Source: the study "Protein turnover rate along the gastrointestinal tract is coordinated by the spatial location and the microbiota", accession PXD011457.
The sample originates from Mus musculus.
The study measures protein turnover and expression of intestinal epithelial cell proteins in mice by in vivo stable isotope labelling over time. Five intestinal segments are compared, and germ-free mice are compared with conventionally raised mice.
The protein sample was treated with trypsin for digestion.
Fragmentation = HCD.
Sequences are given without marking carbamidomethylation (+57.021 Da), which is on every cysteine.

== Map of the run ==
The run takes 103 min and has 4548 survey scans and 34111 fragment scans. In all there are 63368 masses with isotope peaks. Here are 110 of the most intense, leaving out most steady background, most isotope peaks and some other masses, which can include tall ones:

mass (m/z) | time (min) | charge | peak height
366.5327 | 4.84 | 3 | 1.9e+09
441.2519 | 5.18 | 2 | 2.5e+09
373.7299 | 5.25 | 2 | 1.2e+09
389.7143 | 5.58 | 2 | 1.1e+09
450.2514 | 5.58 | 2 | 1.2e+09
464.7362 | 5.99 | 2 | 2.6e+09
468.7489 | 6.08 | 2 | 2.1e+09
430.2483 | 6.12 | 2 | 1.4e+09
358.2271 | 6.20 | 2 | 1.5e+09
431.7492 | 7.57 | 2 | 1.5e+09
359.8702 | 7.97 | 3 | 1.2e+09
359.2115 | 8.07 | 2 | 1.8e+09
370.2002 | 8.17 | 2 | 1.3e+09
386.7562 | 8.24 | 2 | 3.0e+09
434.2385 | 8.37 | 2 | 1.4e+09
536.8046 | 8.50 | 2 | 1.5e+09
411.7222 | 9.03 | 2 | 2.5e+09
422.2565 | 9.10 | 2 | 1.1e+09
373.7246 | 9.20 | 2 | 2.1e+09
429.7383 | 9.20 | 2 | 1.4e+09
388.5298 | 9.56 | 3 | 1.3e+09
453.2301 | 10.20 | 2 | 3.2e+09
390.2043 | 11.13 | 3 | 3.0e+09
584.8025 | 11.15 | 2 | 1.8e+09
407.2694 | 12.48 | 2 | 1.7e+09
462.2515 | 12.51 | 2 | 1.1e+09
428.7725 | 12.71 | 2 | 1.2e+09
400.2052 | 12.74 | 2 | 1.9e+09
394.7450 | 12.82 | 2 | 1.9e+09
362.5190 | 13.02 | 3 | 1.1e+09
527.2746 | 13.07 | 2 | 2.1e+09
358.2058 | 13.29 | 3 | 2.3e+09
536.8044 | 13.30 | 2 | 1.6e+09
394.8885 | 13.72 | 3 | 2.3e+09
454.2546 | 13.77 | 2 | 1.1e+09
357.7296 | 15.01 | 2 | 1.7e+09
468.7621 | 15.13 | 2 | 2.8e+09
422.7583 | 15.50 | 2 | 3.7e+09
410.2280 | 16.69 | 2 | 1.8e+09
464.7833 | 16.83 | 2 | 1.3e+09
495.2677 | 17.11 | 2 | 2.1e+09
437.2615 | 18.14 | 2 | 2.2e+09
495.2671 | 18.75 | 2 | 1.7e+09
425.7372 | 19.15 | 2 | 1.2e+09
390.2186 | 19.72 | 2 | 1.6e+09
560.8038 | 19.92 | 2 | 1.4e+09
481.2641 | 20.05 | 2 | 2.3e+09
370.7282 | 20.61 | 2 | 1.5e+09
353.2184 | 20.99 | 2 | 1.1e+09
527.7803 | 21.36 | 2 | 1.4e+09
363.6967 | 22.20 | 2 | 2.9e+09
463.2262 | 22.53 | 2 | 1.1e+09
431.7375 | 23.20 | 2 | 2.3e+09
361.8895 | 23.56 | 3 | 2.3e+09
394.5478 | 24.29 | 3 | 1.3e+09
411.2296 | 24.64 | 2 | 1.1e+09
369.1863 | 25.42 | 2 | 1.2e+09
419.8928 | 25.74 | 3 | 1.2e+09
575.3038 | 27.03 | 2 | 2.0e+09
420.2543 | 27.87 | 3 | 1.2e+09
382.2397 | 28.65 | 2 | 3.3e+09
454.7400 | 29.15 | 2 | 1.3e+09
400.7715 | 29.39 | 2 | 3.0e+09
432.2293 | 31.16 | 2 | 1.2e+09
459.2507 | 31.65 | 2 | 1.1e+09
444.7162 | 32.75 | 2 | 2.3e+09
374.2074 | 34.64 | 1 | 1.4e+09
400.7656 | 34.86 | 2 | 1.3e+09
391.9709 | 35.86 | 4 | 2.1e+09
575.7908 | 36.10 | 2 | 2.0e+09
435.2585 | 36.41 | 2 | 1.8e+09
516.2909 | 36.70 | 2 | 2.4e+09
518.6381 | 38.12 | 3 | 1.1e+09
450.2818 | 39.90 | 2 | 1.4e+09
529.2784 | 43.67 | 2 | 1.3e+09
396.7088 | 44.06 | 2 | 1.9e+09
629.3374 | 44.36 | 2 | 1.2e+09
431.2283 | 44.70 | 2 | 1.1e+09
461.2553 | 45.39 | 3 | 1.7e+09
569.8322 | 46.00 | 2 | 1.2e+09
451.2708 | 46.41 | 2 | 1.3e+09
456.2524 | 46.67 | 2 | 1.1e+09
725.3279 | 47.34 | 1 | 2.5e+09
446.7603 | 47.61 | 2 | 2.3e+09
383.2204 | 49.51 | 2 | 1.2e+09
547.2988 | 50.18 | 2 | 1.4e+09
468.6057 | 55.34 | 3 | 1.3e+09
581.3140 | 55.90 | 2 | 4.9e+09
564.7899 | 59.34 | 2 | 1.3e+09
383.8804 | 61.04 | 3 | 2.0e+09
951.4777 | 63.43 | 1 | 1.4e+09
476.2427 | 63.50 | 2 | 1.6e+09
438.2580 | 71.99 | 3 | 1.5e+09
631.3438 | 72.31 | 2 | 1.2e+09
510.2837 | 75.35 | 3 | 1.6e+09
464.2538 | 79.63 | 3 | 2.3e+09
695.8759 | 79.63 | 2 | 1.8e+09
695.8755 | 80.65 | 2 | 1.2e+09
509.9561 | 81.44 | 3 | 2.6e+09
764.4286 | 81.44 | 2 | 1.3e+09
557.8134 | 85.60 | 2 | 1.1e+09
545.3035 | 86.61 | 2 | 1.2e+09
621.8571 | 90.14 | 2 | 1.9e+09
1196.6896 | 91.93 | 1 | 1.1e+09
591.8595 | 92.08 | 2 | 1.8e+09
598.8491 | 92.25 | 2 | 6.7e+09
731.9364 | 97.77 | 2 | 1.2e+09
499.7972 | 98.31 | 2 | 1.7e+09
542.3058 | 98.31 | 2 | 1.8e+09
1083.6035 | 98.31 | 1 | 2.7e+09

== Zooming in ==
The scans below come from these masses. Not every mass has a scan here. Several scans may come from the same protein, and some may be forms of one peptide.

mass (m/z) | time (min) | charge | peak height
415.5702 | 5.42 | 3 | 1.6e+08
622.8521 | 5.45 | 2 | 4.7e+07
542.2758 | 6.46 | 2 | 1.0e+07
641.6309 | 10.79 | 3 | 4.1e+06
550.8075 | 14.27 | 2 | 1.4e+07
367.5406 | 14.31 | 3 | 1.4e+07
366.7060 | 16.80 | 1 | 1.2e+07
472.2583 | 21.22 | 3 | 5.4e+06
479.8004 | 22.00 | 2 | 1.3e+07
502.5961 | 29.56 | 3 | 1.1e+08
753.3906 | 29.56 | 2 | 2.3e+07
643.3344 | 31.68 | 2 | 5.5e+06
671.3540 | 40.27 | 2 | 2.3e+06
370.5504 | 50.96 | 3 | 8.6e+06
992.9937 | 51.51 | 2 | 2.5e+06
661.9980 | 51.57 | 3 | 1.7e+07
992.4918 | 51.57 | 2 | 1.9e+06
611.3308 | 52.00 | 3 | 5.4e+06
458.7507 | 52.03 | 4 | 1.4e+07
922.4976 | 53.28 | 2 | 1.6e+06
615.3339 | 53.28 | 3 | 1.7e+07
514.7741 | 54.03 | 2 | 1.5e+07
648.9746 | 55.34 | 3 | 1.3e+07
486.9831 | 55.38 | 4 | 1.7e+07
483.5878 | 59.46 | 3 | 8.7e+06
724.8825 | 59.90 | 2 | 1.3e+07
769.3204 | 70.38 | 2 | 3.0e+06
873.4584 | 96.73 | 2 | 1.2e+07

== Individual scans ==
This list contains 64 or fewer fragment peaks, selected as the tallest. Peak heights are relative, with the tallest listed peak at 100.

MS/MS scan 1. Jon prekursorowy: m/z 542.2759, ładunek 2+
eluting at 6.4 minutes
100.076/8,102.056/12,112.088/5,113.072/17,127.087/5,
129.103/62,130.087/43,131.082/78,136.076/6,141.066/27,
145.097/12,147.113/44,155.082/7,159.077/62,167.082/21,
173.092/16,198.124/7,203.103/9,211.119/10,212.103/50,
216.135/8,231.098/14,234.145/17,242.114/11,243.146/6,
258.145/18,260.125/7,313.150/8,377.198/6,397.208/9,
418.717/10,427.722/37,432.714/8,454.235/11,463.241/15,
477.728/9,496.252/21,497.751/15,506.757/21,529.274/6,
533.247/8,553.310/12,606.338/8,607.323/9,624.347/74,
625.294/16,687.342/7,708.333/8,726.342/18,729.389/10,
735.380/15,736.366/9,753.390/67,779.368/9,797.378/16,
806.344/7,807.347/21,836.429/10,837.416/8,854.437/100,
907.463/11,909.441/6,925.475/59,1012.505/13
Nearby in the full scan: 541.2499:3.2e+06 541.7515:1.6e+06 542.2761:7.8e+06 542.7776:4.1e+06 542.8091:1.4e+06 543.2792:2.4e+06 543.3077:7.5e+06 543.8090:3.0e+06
Possible peptides:
1. ASATEARYSK | 0.99
From: Huntingtin-interacting protein 1-related protein (Hip1r, Q9JKY5)
Assigned peaks:
854.437 → y7
131.082 → a2
624.347 → y5
753.390 → y6
159.077 → b2
129.103 → y1-H2O
925.475 → y8
212.103 → b3-H2O
147.113 → y1
130.087 → y1-NH3
427.722 → y7²⁺
141.066 → b2-H2O
506.757 → y9²⁺
234.145 → y2
173.092 → int AT
463.241 → y8²⁺
735.380 → y6-H2O
497.751 → y9-H2O²⁺
231.098 → int TE
1012.505 → y9
553.310 → y4
102.056 → imm(E)
145.097 → int AT-CO
454.235 → y8-H2O²⁺
907.463 → y8-H2O
242.114 → int SAT-H2O
836.429 → y7-H2O
418.717 → y7-H2O²⁺
397.208 → y3
736.366 → y6-NH3
607.323 → y5-NH3
203.103 → int TE-CO
216.135 → y2-H2O
837.416 → y7-NH3
606.338 → y5-H2O
313.150 → b4-H2O
687.342 → b7
260.125 → int SAT
155.082 → int AT-H2O
377.198 → y6²⁺
136.076 → imm(Y)
112.088 → imm(R-NH3)

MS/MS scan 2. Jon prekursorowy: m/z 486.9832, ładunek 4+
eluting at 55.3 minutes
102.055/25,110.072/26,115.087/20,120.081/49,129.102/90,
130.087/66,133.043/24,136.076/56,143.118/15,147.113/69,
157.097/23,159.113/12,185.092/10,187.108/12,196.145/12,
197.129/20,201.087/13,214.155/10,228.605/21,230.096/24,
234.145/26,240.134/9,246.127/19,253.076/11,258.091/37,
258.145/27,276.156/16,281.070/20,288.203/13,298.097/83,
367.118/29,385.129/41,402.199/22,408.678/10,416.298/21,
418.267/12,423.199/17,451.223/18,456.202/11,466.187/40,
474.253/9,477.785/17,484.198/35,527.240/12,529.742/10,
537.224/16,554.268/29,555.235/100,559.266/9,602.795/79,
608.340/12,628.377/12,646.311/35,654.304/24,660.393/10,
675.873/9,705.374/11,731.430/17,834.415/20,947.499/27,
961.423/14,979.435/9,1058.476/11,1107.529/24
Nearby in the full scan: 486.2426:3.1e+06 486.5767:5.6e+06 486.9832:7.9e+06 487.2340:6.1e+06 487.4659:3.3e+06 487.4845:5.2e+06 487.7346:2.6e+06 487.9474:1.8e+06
Possible peptides:
1. CHSVAVSPCIERCLEK | 0.99
From: N-myc-interactor (Nmi, O35309)
Assigned peaks:
555.235 → b5
129.102 → y1-H2O
298.097 → b2
602.795 → y9²⁺
147.113 → y1
130.087 → y1-NH3
385.129 → b3
466.187 → b4-H2O
258.091 → int PC
646.311 → y10²⁺
484.198 → b4
554.268 → y8²⁺
367.118 → b3-H2O
947.499 → y7
258.145 → y2-H2O
110.072 → imm(H)
102.055 → imm(E)
1107.529 → y8
230.096 → int PC-CO
654.304 → b6
133.043 → a1
157.097 → int SP-CO
402.199 → y9³⁺
834.415 → y6
537.224 → b5-H2O
276.156 → y2
527.240 → a5
187.108 → int SV
159.113 → int SV-CO
705.374 → y5
456.202 → a4
185.092 → int SP
559.266 → int CIER
474.253 → y7²⁺

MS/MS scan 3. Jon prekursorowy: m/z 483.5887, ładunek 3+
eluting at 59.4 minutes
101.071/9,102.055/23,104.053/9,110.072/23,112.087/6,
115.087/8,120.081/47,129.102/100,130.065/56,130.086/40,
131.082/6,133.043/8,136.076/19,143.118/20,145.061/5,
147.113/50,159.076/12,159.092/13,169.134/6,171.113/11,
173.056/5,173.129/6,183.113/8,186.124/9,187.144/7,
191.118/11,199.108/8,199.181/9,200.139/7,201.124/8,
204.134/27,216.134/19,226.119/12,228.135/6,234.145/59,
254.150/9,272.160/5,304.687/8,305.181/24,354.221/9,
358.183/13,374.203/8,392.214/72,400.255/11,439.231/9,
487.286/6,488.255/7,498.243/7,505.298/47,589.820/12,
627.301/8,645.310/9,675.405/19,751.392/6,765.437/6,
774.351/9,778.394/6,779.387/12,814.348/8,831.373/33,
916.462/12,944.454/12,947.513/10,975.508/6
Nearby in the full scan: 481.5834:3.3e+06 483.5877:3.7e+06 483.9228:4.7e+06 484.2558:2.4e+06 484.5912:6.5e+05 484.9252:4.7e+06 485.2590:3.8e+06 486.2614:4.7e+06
Possible peptides:
1. NSRWTEGLISASK | 0.99
From: Huntingtin-interacting protein 1-related protein (Hip1r, Q9JKY5) (or a close relative)
Assigned peaks:
129.102 → y1-H2O
392.214 → y4
234.145 → y2
147.113 → y1
505.298 → y5
130.086 → y1-NH3
831.373 → b7
305.181 → y3
102.055 → imm(E)
143.118 → int GL-CO
675.405 → y7
216.134 → y2-H2O
159.092 → imm(W)
358.183 → b3
916.462 → a8
944.454 → b8
159.076 → int SA
171.113 → int GL
774.351 → b6
254.150 → int ISA-H2O
645.310 → b5
627.301 → b5-H2O
183.113 → int IS-H2O
201.124 → int IS
374.203 → y4-H2O
814.348 → b7-NH3
487.286 → y5-H2O
173.129 → int IS-CO
131.082 → int SA-CO
112.087 → imm(R-NH3)
272.160 → int ISA

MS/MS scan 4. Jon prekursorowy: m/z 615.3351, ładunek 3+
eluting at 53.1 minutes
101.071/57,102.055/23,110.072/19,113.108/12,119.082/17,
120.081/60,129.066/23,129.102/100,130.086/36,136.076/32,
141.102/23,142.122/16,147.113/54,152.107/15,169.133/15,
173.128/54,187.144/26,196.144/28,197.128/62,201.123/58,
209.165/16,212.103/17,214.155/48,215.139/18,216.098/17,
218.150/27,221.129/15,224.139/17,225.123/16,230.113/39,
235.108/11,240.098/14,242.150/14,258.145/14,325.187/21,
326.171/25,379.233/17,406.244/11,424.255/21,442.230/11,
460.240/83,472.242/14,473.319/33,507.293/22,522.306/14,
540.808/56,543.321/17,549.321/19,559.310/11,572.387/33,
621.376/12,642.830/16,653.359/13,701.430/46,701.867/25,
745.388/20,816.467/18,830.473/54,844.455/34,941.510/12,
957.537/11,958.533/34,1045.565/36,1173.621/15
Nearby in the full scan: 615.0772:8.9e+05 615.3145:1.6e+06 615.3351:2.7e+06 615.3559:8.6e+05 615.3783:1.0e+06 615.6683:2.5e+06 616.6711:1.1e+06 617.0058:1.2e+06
Possible peptides:
1. QLTVTQQSQEEVARVK | 0.99
From: Huntingtin-interacting protein 1-related protein (Hip1r, Q9JKY5)
Assigned peaks:
129.102 → y1-H2O
101.071 → a1
147.113 → y1
830.473 → y7
214.155 → a2
701.430 → y6
130.086 → y1-NH3
1045.565 → y9
958.533 → y8
572.387 → y5
473.319 → y4
701.867 → y12²⁺
326.171 → b3-NH3
102.055 → imm(E)
325.187 → b3-H2O
424.255 → b4-H2O
224.139 → b2-H2O
642.830 → y11-NH3²⁺
225.123 → b2-NH3
1173.621 → y10
242.150 → b2
653.359 → b6-H2O
941.510 → y8-NH3

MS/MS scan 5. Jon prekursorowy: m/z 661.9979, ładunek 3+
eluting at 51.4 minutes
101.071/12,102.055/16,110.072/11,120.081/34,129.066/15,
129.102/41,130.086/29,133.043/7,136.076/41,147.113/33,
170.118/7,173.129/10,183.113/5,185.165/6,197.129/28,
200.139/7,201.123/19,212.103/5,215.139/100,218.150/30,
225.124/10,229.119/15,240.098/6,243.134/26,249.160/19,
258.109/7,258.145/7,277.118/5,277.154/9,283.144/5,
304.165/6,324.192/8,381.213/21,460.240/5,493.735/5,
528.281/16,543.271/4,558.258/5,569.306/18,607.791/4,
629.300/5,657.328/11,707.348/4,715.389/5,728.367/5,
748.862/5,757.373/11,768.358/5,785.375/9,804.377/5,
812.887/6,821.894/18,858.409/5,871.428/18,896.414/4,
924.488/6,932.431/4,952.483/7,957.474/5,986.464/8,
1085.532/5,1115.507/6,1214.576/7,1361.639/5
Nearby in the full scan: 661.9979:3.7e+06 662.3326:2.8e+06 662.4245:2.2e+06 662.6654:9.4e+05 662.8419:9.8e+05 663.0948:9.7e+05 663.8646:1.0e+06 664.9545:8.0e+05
Possible peptides:
1. EIVESGRGAATQQEFYAK | 0.99
From: Huntingtin-interacting protein 1-related protein (Hip1r, Q9JKY5)
Assigned peaks:
215.139 → a2
136.076 → imm(Y)
129.102 → y1-H2O
120.081 → imm(F)
147.113 → y1
218.150 → y2
130.086 → y1-NH3
243.134 → b2
381.213 → y3
201.123 → y2-NH3
871.428 → y16²⁺
821.894 → y15²⁺
102.055 → a1
528.281 → y4
229.119 → int VE
129.066 → int GA
101.071 → imm(Q)
757.373 → y14²⁺
657.328 → y5
225.124 → b2-H2O
785.375 → y6
324.192 → b3-H2O
952.483 → b10-H2O
200.139 → y2-H2O
258.109 → int QE
240.098 → int QE-H2O
812.887 → y15-H2O²⁺
277.118 → int EF
748.862 → y14-NH3²⁺
768.358 → y6-NH3
1085.532 → y9
896.414 → y7-NH3
543.271 → y9²⁺

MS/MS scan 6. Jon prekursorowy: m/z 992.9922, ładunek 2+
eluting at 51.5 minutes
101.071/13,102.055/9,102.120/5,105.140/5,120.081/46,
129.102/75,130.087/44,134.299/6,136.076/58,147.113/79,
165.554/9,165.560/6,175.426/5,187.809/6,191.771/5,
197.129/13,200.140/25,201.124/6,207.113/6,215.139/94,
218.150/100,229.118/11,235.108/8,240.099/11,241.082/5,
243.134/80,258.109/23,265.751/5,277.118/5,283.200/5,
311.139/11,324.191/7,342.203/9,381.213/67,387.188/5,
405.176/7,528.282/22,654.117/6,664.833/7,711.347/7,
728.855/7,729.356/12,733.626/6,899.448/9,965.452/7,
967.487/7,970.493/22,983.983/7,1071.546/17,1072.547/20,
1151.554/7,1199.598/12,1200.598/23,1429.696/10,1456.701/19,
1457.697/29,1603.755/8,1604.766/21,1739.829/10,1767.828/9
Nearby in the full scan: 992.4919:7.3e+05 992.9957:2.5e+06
Possible peptides:
1. EIVESGRGAATQQEFYAK isolated at M+1 | 0.98
From: Huntingtin-interacting protein 1-related protein (Hip1r, Q9JKY5)
Assigned peaks:
218.150 → y2
215.139 → a2
243.134 → b2
147.113 → y1
129.102 → y1-H2O
381.213 → y3
136.076 → imm(Y)
120.081 → imm(F)
130.087 → y1-NH3
1457.697 → b14 M+1
200.140 → y2-H2O
258.109 → int QE
1200.598 → b12 M+1
528.282 → y4
970.493 → b10
1072.547 → b11 M+1
1456.701 → b14
1071.546 → b11
101.071 → imm(Q)
729.356 → b14²⁺ M+1
1199.598 → b12
229.118 → int VE
240.099 → int QE-H2O
311.139 → int FY
102.055 → a1
342.203 → b3
235.108 → int YA
983.983 → parent-NH3²⁺
405.176 → int QEF
324.191 → b3-H2O
728.855 → b14²⁺
207.113 → int YA-CO
201.124 → y2-NH3
277.118 → int EF

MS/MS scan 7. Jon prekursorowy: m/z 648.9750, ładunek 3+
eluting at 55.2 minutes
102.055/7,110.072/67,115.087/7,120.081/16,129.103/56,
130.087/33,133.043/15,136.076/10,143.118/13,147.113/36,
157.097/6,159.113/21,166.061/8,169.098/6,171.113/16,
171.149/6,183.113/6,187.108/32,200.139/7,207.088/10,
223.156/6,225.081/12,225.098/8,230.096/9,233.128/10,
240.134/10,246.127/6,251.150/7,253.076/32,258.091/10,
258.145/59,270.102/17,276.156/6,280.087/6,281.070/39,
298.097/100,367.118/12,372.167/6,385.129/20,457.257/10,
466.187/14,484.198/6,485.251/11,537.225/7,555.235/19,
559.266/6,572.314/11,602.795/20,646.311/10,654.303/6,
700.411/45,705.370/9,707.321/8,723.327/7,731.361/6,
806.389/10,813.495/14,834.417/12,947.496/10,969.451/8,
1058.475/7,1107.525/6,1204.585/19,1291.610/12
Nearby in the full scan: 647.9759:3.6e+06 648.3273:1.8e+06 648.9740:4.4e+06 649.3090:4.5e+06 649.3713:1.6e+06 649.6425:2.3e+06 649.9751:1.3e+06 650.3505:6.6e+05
The same neutral mass as scan 2, in a different charge state and at about the same time. Shared peaks include that scan's y1, y2, y5, y6, y7, y8, y9²⁺ and y10²⁺.
Possible peptides:
1. CHSVAVSPCIERCLEK | 0.99
From: N-myc-interactor (Nmi, O35309)
Assigned peaks:
298.097 → b2
110.072 → imm(H)
258.145 → y2-H2O
129.103 → y1-H2O
147.113 → y1
130.087 → y1-NH3
187.108 → int SV
159.113 → int SV-CO
602.795 → y9²⁺
385.129 → b3
1204.585 → y9
555.235 → b5
270.102 → a2
171.113 → int VA
133.043 → a1
466.187 → b4-H2O
143.118 → int VA-CO
1291.610 → y10
367.118 → b3-H2O
834.417 → y6
207.088 → int HS-H2O
646.311 → y10²⁺
947.496 → y7
258.091 → int PC
705.370 → y5
230.096 → int PC-CO
225.098 → int HS
537.225 → b5-H2O
102.055 → imm(E)
723.327 → b7-H2O
280.087 → b2-H2O
654.303 → b6
484.198 → b4
731.361 → y12²⁺
169.098 → int SV-H2O
1107.525 → y8
559.266 → int CIER
276.156 → y2

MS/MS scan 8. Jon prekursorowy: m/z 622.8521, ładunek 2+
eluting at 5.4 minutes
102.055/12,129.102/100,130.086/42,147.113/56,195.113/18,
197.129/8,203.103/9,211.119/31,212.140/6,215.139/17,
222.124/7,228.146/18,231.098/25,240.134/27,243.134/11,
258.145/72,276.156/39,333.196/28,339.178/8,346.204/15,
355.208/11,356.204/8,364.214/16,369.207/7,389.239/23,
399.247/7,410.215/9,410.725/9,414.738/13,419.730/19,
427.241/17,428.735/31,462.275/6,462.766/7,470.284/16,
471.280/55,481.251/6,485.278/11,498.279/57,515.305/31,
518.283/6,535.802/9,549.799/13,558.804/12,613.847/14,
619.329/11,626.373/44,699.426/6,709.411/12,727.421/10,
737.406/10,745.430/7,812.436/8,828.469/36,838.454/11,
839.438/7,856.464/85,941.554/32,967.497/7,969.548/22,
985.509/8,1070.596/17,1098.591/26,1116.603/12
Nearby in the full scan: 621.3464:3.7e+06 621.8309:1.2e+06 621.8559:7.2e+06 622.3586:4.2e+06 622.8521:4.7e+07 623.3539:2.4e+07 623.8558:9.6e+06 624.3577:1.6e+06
Possible peptides:
1. ARQAAKTEIEK | 0.99
From: Proteasome subunit alpha type-3 (Psma3, O70435)
Assigned peaks:
129.102 → y1-H2O
856.464 → b8
258.145 → y2-H2O
498.279 → b5
147.113 → y1
626.373 → b6
130.086 → y1-NH3
276.156 → y2
828.469 → a8
941.554 → a9
211.119 → b2-NH3
428.735 → b8²⁺
1098.591 → b10
231.098 → int TE
389.239 → y3
969.548 → b9
419.730 → b8-H2O²⁺
228.146 → b2
427.241 → b4
1070.596 → a10
215.139 → int EI-CO
364.214 → b7²⁺
470.284 → a5
613.847 → parent-H2O²⁺
549.799 → b10²⁺
709.411 → b7-H2O
102.055 → imm(E)
243.134 → int EI
355.208 → b7-H2O²⁺
485.278 → b9²⁺
619.329 → y5
838.454 → b8-H2O
727.421 → b7
203.103 → int TE-CO
410.215 → b4-NH3
339.178 → b3-NH3
356.204 → b3
399.247 → a4
839.438 → b8-NH3
699.426 → a7
518.283 → y4
481.251 → b5-NH3

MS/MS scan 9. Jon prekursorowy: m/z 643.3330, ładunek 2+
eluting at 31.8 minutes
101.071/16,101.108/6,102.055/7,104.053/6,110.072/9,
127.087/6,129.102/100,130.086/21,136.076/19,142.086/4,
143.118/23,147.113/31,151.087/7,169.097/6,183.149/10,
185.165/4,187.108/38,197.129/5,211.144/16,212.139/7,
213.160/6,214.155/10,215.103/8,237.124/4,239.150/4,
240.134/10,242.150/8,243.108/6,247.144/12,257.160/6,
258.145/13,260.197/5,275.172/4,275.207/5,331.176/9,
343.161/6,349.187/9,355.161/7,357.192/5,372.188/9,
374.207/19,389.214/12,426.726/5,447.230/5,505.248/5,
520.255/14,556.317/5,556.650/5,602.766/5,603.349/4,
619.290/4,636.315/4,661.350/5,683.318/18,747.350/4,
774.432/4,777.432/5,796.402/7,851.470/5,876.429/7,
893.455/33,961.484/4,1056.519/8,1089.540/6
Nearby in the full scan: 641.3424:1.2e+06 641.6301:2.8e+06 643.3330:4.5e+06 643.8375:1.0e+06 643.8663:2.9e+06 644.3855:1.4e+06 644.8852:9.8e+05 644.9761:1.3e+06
Possible peptides:
1. KTYPLYMNQK | 0.99
From: N-myc-interactor (Nmi, O35309)
Assigned peaks:
129.102 → y1-H2O
893.455 → y7
147.113 → y1
130.086 → y1-NH3
374.207 → int YPL
136.076 → imm(Y)
683.318 → y5
101.071 → imm(Q)
520.255 → y4
258.145 → y2-NH3
389.214 → y3
372.188 → y3-NH3
1056.519 → y8
876.429 → y7-NH3
212.139 → b2-H2O
796.402 → y6
101.108 → a1
104.053 → imm(M)
257.160 → y2-H2O
505.248 → int PLYM
447.230 → y7²⁺
603.349 → b5
275.172 → y2
619.290 → int PLYMN
747.350 → int PLYMNQ

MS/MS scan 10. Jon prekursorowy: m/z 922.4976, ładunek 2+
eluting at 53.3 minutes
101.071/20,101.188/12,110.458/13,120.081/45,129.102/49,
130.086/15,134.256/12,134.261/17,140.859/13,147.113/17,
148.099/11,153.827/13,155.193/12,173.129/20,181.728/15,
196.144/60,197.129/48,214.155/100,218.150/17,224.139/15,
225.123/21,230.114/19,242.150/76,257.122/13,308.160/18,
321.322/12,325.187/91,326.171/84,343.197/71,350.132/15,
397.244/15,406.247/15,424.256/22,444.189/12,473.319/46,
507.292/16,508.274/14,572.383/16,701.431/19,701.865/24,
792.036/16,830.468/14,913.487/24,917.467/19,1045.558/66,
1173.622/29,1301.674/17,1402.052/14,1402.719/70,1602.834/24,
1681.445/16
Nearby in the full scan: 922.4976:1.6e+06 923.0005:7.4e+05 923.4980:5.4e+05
The same neutral mass as scan 4, in a different charge state and at about the same time. Recurring here: that scan's y1, y4, y5, y6, y7, y9, y10 and y12²⁺.
Possible peptides:
1. QLTVTQQSQEEVARVK | 0.99
From: Huntingtin-interacting protein 1-related protein (Hip1r, Q9JKY5)
Assigned peaks:
214.155 → a2
325.187 → b3-H2O
326.171 → b3-NH3
242.150 → b2
343.197 → b3
1402.719 → y12
1045.558 → y9
129.102 → y1-H2O
473.319 → y4
1173.622 → y10
913.487 → parent-H2O²⁺
701.865 → y12²⁺
1602.834 → y14
424.256 → b4-H2O
225.123 → b2-NH3
101.071 → a1
701.431 → y6
230.114 → int TQ
1301.674 → y11
147.113 → y1
572.383 → y5
130.086 → y1-NH3
224.139 → b2-H2O
830.468 → y7
257.122 → int QQ

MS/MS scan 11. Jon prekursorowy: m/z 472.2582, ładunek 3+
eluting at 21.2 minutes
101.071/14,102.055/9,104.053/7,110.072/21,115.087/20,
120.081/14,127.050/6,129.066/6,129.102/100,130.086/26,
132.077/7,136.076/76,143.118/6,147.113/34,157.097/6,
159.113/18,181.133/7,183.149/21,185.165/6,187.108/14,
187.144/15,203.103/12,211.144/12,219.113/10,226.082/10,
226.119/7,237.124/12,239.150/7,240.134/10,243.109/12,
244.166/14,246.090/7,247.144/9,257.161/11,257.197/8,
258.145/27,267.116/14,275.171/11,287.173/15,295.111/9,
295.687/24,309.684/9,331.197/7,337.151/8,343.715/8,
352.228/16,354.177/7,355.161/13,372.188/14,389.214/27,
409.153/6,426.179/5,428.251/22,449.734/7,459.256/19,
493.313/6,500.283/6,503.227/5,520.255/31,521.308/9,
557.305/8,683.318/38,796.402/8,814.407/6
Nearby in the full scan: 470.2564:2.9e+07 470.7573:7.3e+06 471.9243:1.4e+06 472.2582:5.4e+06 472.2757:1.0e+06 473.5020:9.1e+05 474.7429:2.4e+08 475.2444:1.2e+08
Possible peptides:
1. KKTYPLYMNQK isolated at M+1 | 0.99
From: N-myc-interactor (Nmi, O35309)
Assigned peaks:
129.102 → b2²⁺
136.076 → imm(Y)
683.318 → y5
147.113 → y1
520.255 → y4
258.145 → y2-NH3
389.214 → y3
130.086 → y1-NH3
183.149 → int PL-CO
372.188 → y3-NH3
267.116 → int YM-CO
101.071 → imm(Q)
211.144 → int PL
243.109 → int NQ
275.171 → y2
257.161 → y2-H2O
521.308 → b4
309.684 → b5²⁺
295.111 → int YM
257.197 → b2
796.402 → y6
104.053 → imm(M)
246.090 → int MN
409.153 → int YMN
493.313 → a4
503.227 → y4-NH3

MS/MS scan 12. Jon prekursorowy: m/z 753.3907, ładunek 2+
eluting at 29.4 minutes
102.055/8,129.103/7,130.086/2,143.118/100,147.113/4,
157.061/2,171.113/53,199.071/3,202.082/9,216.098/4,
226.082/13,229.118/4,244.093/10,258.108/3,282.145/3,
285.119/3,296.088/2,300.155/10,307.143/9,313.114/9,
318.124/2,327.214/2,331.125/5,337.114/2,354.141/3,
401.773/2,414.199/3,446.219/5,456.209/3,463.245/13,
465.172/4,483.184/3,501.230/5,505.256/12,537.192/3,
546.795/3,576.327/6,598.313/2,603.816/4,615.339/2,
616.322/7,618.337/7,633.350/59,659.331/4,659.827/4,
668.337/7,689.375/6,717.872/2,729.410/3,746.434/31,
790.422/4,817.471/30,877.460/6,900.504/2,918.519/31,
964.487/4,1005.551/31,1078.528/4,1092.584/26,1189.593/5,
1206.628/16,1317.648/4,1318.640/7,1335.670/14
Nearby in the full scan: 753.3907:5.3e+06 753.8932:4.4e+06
Possible peptides:
1. AVENSSTAIGIRCK | 0.99
From: Proteasome subunit alpha type-3 (Psma3, O70435)
Assigned peaks:
143.118 → a2
633.350 → y5
171.113 → b2
918.519 → y8
1005.551 → y9
746.434 → y6
817.471 → y7
1092.584 → y10
1206.628 → y11
1335.670 → y12
226.082 → int EN-H2O
463.245 → y3
300.155 → b3
244.093 → int EN
313.114 → int ENS-H2O
307.143 → y2
202.082 → int NS
102.055 → imm(E)
616.322 → y5-NH3
668.337 → y12²⁺
129.103 → y1-H2O
1318.640 → y12-NH3
576.327 → y4
331.125 → int ENS
501.230 → b5
1189.593 → y11-NH3
446.219 → y3-NH3
603.816 → y11²⁺
229.118 → int VE
216.098 → int EN-CO
659.827 → y12-NH3²⁺
147.113 → y1
659.331 → y12-H2O²⁺
1317.648 → y12-H2O
546.795 → y10²⁺
729.410 → y6-NH3
282.145 → b3-H2O
414.199 → b4
130.086 → y1-NH3
327.214 → int GIR
900.504 → y8-H2O
717.872 → y13²⁺

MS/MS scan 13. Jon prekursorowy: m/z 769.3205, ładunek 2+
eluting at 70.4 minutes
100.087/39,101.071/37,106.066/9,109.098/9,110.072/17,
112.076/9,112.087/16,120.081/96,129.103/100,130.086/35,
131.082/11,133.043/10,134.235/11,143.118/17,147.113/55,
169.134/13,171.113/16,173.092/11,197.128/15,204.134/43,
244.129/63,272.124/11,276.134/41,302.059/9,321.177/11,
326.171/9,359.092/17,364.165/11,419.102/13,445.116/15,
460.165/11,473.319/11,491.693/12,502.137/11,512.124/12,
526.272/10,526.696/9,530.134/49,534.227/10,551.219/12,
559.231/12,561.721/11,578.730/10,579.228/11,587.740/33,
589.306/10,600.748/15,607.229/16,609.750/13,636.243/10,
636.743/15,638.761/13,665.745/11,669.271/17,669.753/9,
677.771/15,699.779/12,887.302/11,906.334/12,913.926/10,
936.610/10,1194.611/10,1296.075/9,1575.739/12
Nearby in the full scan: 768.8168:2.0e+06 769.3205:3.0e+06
Possible peptides: unassigned

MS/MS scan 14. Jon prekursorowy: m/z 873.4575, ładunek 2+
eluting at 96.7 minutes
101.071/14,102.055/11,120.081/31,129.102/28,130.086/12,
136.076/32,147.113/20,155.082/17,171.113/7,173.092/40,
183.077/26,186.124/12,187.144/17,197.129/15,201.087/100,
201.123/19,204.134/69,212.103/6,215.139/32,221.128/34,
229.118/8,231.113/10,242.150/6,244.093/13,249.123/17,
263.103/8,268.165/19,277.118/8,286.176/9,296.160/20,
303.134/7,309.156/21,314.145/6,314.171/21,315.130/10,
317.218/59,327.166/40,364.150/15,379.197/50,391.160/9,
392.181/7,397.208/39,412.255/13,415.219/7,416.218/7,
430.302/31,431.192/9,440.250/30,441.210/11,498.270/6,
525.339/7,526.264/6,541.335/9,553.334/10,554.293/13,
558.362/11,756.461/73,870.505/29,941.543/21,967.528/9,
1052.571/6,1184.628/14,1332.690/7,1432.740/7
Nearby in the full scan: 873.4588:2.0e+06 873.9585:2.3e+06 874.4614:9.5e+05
Possible peptides:
1. EALTFDQANPTQILGK | 0.99
From: Phospholipase A-2-activating protein (Plaa, P27612)
Assigned peaks:
201.087 → b2
756.461 → y7
204.134 → y2
317.218 → y3
173.092 → a2
327.166 → int PTQ
397.208 → b4-H2O
221.128 → int TF-CO
215.139 → int LT
430.302 → y4
120.081 → imm(F)
440.250 → int PTQI
870.505 → y8
129.102 → y1-H2O
183.077 → b2-H2O
309.156 → int PTQ-H2O
941.543 → y9
314.171 → b3
147.113 → y1
296.160 → b3-H2O
249.123 → int TF
187.144 → int LT-CO
197.129 → int LT-H2O
364.150 → int TFD
101.071 → imm(Q)
1184.628 → y11
244.093 → int DQ
412.255 → int QILG
186.124 → y2-H2O
130.086 → y1-NH3
558.362 → y5
441.210 → int NPTQ
102.055 → a1
315.130 → int DQA
553.334 → int PTQIL
231.113 → int TF-H2O
541.335 → y5-NH3
391.160 → int FDQ
286.176 → a3
263.103 → int FD
171.113 → int LG
415.219 → b4
1432.740 → y13
314.145 → int QAN
242.150 → int QI
1052.571 → y10-NH3
212.103 → int NP

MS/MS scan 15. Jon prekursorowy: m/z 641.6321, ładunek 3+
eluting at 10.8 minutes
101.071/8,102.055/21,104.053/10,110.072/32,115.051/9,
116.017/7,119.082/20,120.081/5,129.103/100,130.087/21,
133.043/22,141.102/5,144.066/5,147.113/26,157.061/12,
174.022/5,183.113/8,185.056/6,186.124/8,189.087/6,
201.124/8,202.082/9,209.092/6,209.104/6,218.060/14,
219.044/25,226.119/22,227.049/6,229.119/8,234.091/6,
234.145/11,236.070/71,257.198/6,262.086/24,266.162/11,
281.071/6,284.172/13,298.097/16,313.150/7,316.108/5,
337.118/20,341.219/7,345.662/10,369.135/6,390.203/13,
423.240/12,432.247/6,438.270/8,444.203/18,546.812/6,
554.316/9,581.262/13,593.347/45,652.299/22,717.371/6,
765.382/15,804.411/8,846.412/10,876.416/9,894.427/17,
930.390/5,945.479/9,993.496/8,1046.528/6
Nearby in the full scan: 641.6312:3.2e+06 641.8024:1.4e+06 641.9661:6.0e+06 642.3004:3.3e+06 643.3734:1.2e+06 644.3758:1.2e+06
Possible peptides: no reliable match

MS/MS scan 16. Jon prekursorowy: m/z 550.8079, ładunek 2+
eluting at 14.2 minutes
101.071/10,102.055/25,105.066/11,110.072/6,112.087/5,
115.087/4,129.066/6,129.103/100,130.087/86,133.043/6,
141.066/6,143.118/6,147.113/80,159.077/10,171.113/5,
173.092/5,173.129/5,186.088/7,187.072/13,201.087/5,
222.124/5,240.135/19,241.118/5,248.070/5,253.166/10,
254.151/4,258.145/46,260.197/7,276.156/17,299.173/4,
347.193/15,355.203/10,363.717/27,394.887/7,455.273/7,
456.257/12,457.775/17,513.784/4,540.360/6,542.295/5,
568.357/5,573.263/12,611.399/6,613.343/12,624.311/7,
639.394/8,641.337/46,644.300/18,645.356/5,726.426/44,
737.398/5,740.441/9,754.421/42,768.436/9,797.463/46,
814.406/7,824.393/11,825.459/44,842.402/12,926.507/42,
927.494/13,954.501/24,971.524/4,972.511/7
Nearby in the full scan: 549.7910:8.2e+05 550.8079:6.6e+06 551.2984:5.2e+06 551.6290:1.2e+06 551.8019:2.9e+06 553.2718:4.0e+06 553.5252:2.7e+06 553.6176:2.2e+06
Possible peptides:
1. GELRGQLAEK | 0.99
From: Huntingtin-interacting protein 1-related protein (Hip1r, Q9JKY5)
Assigned peaks:
129.103 → y1-H2O
130.087 → y1-NH3
147.113 → y1
258.145 → y2-H2O
641.337 → b6
797.463 → a8
726.426 → a7
825.459 → b8
754.421 → b7
926.507 → a9
102.055 → imm(E)
954.501 → b9
457.775 → y8²⁺
276.156 → y2
347.193 → y3
187.072 → b2
456.257 → b4
613.343 → a6
101.071 → imm(Q)
159.077 → a2
455.273 → int LRGQ
624.311 → b6-NH3
186.088 → int GQ
645.356 → y6
737.398 → b7-NH3
542.295 → parent-NH3²⁺
112.087 → imm(R-NH3)
201.087 → int AE
173.092 → int AE-CO
299.173 → int GQL
513.784 → y9-NH3²⁺

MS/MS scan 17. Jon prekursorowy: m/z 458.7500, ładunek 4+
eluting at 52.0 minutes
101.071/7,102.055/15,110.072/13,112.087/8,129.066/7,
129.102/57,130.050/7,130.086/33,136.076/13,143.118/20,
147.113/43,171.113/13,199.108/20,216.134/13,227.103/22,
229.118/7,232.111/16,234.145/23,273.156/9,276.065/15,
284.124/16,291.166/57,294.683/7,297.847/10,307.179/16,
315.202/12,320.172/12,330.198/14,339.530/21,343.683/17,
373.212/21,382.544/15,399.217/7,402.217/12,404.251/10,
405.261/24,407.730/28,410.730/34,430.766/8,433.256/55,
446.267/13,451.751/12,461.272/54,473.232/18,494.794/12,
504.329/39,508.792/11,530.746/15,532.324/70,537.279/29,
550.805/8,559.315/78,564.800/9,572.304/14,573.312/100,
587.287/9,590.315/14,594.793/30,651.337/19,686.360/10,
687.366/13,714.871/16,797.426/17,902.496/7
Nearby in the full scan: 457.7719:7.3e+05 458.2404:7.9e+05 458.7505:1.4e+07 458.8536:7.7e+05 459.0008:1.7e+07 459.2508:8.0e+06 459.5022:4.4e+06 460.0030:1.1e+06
Possible peptides:
1. (ac)-SQHRLRVPEPEGLGSK | 0.99
From: Isoform PLEC-1A of Plectin (Plec, Q9QXS1-3)
Assigned peaks:
573.312 → b9²⁺
129.102 → y1-H2O
291.166 → y3
461.272 → y5
147.113 → y1
410.730 → b6²⁺
130.086 → y1-NH3
234.145 → y2
227.103 → int PE
339.530 → b8³⁺
199.108 → int PE-CO
143.118 → int GL-CO
284.124 → int PEG
307.179 → b7³⁺
714.871 → b12²⁺
382.544 → b9³⁺
102.055 → a1
590.315 → y6
572.304 → y6-H2O
687.366 → y7
171.113 → int GL
216.134 → y2-H2O
110.072 → imm(H)
402.217 → b6-NH3²⁺
451.751 → b7-NH3²⁺
508.792 → b8²⁺
404.251 → y4
686.360 → b11²⁺
273.156 → y3-H2O
564.800 → b9-NH3²⁺
112.087 → imm(R-NH3)
130.050 → b1
101.071 → imm(Q)
902.496 → b7-NH3

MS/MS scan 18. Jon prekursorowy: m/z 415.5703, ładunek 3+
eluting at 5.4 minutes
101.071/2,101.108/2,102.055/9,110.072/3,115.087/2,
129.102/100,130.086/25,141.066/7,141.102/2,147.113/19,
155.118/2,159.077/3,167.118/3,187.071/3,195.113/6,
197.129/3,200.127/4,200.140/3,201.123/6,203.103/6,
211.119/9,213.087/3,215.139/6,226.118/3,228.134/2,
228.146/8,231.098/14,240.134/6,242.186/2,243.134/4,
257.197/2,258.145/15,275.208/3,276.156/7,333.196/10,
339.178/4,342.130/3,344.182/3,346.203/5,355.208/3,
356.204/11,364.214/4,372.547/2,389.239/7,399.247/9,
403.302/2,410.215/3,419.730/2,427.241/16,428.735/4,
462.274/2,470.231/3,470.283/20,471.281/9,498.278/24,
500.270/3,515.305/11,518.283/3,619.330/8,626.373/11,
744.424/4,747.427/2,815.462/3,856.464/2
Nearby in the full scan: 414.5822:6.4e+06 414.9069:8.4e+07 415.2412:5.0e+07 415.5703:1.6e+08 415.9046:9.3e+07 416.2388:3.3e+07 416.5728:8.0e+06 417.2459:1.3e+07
The same neutral mass as scan 8, in a different charge state and at about the same time. Recurring here: that scan's b7²⁺, b8, b8²⁺, y1, y2, y3, y4 and y5.
Possible peptides:
1. ARQAAKTEIEK | 0.99
From: Proteasome subunit alpha type-3 (Psma3, O70435)
Assigned peaks:
129.102 → y1-H2O
130.086 → y1-NH3
498.278 → b5
470.283 → a5
147.113 → y1
427.241 → b4
258.145 → y2-H2O
356.204 → b3
626.373 → b6
211.119 → b2-NH3
399.247 → a4
102.055 → imm(E)
228.146 → b2
619.330 → y5
276.156 → y2
389.239 → y3
364.214 → b7²⁺
428.735 → b8²⁺
339.178 → b3-NH3
410.215 → b4-NH3
518.283 → y4
344.182 → int TEI
355.208 → b7-H2O²⁺
500.270 → y4-H2O
419.730 → b8-H2O²⁺
101.108 → imm(K)
856.464 → b8
101.071 → imm(Q)
747.427 → y6

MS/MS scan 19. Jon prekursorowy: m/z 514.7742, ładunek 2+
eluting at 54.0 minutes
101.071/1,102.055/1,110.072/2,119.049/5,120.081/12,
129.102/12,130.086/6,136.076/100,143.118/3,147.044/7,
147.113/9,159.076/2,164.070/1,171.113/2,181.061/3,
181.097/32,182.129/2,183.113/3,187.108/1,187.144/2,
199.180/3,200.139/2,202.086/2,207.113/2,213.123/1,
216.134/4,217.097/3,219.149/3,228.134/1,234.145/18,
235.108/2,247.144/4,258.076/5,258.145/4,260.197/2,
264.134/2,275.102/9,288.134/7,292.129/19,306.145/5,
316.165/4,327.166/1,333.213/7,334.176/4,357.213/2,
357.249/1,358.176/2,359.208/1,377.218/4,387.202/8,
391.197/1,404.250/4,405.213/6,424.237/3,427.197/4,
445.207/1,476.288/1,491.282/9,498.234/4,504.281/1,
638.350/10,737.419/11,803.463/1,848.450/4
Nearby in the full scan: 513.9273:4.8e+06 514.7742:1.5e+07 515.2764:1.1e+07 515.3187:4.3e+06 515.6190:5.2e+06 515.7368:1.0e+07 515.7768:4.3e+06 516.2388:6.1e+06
Possible peptides:
1. YQVFSAVSK | 0.99
From: N-myc-interactor (Nmi, O35309)
Assigned peaks:
136.076 → imm(Y)
292.129 → b2
234.145 → y2
129.102 → y1-H2O
120.081 → imm(F)
737.419 → y7
638.350 → y6
275.102 → b2-NH3
147.113 → y1
491.282 → y5
288.134 → int FSA-H2O
333.213 → y3
405.213 → int VFSA
130.086 → y1-NH3
306.145 → int FSA
216.134 → y2-H2O
258.145 → int SAV
247.144 → int VF
404.250 → y4
316.165 → int VFS-H2O
334.176 → int VFS
848.450 → y8-NH3
219.149 → int VF-CO
143.118 → int AV-CO
217.097 → int FS-H2O
424.237 → y8-H2O²⁺
200.139 → int QV-CO
264.134 → a2
235.108 → int FS
159.076 → int SA
207.113 → int FS-CO
171.113 → int AV
228.134 → int QV
391.197 → b3
101.071 → imm(Q)
187.108 → int VS

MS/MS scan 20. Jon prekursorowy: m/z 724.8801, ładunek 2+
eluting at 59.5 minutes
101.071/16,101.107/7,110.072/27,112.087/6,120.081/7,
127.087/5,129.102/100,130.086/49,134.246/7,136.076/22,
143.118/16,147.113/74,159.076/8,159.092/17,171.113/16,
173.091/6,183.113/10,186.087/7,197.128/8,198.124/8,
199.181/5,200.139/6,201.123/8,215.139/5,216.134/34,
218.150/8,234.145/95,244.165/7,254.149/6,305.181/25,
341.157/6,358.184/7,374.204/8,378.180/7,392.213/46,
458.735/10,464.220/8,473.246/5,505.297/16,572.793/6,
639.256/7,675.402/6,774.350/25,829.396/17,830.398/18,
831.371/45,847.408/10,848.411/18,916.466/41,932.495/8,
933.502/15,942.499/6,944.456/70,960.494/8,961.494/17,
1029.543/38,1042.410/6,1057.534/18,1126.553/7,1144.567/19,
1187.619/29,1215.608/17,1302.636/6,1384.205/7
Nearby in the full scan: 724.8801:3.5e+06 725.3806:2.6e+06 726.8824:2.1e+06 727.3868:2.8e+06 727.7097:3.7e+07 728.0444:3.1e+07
The same neutral mass as scan 3, in a different charge state and at about the same time. Recurring here: that scan's b7, b8, y1, y2, y3, y4, y5 and y7.
Possible peptides:
1. NSRWTEGLISASK | 0.99
From: Huntingtin-interacting protein 1-related protein (Hip1r, Q9JKY5) (or a close relative)
Assigned peaks:
129.102 → y1-H2O
234.145 → y2
147.113 → y1
944.456 → b8
130.086 → y1-NH3
392.213 → y4
831.371 → b7
916.466 → a8
1029.543 → a9
216.134 → y2-H2O
1187.619 → a11
305.181 → y3
774.350 → b6
1144.567 → b10
1057.534 → b9
159.092 → imm(W)
1215.608 → b11
143.118 → int GL-CO
505.297 → y5
171.113 → int GL
183.113 → int IS-H2O
374.204 → y4-H2O
201.123 → int IS
159.076 → int SA
464.220 → b8-NH3²⁺
1126.553 → b10-H2O
101.107 → imm(K)
358.184 → b3
1302.636 → b12
112.087 → imm(R-NH3)
572.793 → b10²⁺
675.402 → y7
341.157 → b3-NH3

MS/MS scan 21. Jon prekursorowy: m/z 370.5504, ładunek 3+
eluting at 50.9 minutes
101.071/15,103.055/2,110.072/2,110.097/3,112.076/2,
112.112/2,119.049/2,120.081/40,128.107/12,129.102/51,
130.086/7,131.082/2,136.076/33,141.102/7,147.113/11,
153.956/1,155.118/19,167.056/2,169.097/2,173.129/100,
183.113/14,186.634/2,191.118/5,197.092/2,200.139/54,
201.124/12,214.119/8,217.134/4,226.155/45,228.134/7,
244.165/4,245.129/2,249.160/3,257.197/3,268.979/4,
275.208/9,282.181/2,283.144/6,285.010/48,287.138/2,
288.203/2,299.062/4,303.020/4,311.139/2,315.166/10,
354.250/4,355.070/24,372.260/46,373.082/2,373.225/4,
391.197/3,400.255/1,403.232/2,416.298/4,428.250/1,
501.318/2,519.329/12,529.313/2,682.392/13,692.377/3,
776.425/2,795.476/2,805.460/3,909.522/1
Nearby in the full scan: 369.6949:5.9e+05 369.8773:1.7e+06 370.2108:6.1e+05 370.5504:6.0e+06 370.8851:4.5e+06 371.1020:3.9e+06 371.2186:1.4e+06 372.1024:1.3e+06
Possible peptides:
1. TVNIYFPKK | 0.99
From: Phospholipase A-2-activating protein (Plaa, P27612)
Assigned peaks:
173.129 → a2
200.139 → int NI-CO
129.102 → y1-H2O
372.260 → y3
226.155 → int PK
120.081 → imm(F)
136.076 → imm(Y)
183.113 → b2-H2O
682.392 → y5
201.124 → b2
519.329 → y4
147.113 → y1
315.166 → b3
275.208 → y2
214.119 → int VN
228.134 → int NI
130.086 → y1-NH3
283.144 → int YF-CO
354.250 → y3-H2O
217.134 → int FP-CO
373.225 → int FPK
257.197 → y2-H2O
391.197 → int NIY
311.139 → int YF
795.476 → y6
245.129 → int FP
186.634 → y3²⁺
501.318 → y4-H2O
909.522 → y7
400.255 → a4
428.250 → b4

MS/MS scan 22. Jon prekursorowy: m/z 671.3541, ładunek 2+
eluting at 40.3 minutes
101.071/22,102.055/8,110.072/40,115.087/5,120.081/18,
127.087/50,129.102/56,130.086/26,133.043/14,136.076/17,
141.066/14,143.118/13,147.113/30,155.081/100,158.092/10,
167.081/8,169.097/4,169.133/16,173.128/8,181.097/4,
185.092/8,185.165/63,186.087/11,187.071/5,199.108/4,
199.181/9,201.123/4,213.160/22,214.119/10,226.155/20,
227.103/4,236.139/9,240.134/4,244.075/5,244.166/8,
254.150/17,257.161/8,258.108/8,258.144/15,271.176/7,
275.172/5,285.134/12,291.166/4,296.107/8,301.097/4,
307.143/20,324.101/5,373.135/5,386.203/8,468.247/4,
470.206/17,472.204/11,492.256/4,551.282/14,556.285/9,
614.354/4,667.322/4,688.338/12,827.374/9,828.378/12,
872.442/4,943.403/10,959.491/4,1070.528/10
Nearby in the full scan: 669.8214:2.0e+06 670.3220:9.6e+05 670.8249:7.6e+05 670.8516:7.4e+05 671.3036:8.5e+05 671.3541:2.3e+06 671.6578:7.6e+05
Possible peptides: no confident match

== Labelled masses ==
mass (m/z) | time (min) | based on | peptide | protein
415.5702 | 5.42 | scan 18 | ARQAAKTEIEK | Psma3
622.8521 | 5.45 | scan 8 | ARQAAKTEIEK | Psma3
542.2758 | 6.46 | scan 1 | ASATEARYSK | Hip1r
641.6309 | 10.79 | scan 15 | unknown | -
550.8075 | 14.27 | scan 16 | GELRGQLAEK | Hip1r
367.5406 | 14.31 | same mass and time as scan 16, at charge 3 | GELRGQLAEK | Hip1r
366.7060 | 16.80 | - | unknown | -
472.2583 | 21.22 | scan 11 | KKTYPLYMNQK isolated at M+1 | Nmi
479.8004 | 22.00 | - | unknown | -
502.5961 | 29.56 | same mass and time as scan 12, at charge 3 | AVENSSTAIGIRCK | Psma3
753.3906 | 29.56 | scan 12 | AVENSSTAIGIRCK | Psma3
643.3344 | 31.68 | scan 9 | KTYPLYMNQK | Nmi
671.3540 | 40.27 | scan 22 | unknown | -
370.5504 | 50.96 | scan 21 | TVNIYFPKK | Plaa
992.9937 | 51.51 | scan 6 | EIVESGRGAATQQEFYAK isolated at M+1 | Hip1r
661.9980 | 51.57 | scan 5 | EIVESGRGAATQQEFYAK | Hip1r
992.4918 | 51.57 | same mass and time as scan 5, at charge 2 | EIVESGRGAATQQEFYAK | Hip1r
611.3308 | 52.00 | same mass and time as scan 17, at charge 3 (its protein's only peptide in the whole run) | (ac)-SQHRLRVPEPEGLGSK | Plec (rests on one peptide)
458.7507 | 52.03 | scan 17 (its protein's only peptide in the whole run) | (ac)-SQHRLRVPEPEGLGSK | Plec (rests on one peptide)
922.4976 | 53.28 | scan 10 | QLTVTQQSQEEVARVK | Hip1r
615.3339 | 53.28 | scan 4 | QLTVTQQSQEEVARVK | Hip1r
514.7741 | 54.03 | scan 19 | YQVFSAVSK | Nmi
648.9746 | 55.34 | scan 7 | CHSVAVSPCIERCLEK | Nmi
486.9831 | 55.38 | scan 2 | CHSVAVSPCIERCLEK | Nmi
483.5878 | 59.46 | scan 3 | NSRWTEGLISASK | Hip1r (or a close relative)
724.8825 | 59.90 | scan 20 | NSRWTEGLISASK | Hip1r (or a close relative)
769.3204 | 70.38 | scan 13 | unknown | -
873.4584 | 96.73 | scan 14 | EALTFDQANPTQILGK | Plaa

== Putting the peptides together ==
- Scans 1, 3, 4, 5, 6, 10, 16 and 20: 5 peptides of Huntingtin-interacting protein 1-related protein (Hip1r, Q9JKY5). These scans cover residues 440-449, 474-489, 596-605 and 847-877 of its 1068 residues. 1 of the peptides could also come from a close relative.
- Scans 2, 7, 9, 11 and 19: 4 peptides of N-myc-interactor (Nmi, O35309). These scans cover residues 220-255 of its 314 residues.
- Scans 8, 12 and 18: 2 peptides of Proteasome subunit alpha type-3 (Psma3, O70435). These scans cover residues 30-43 and 169-179 of its 255 residues.
- Scans 14 and 21: 2 peptides of Phospholipase A-2-activating protein (Plaa, P27612). These scans cover residues 530-554 of its 794 residues.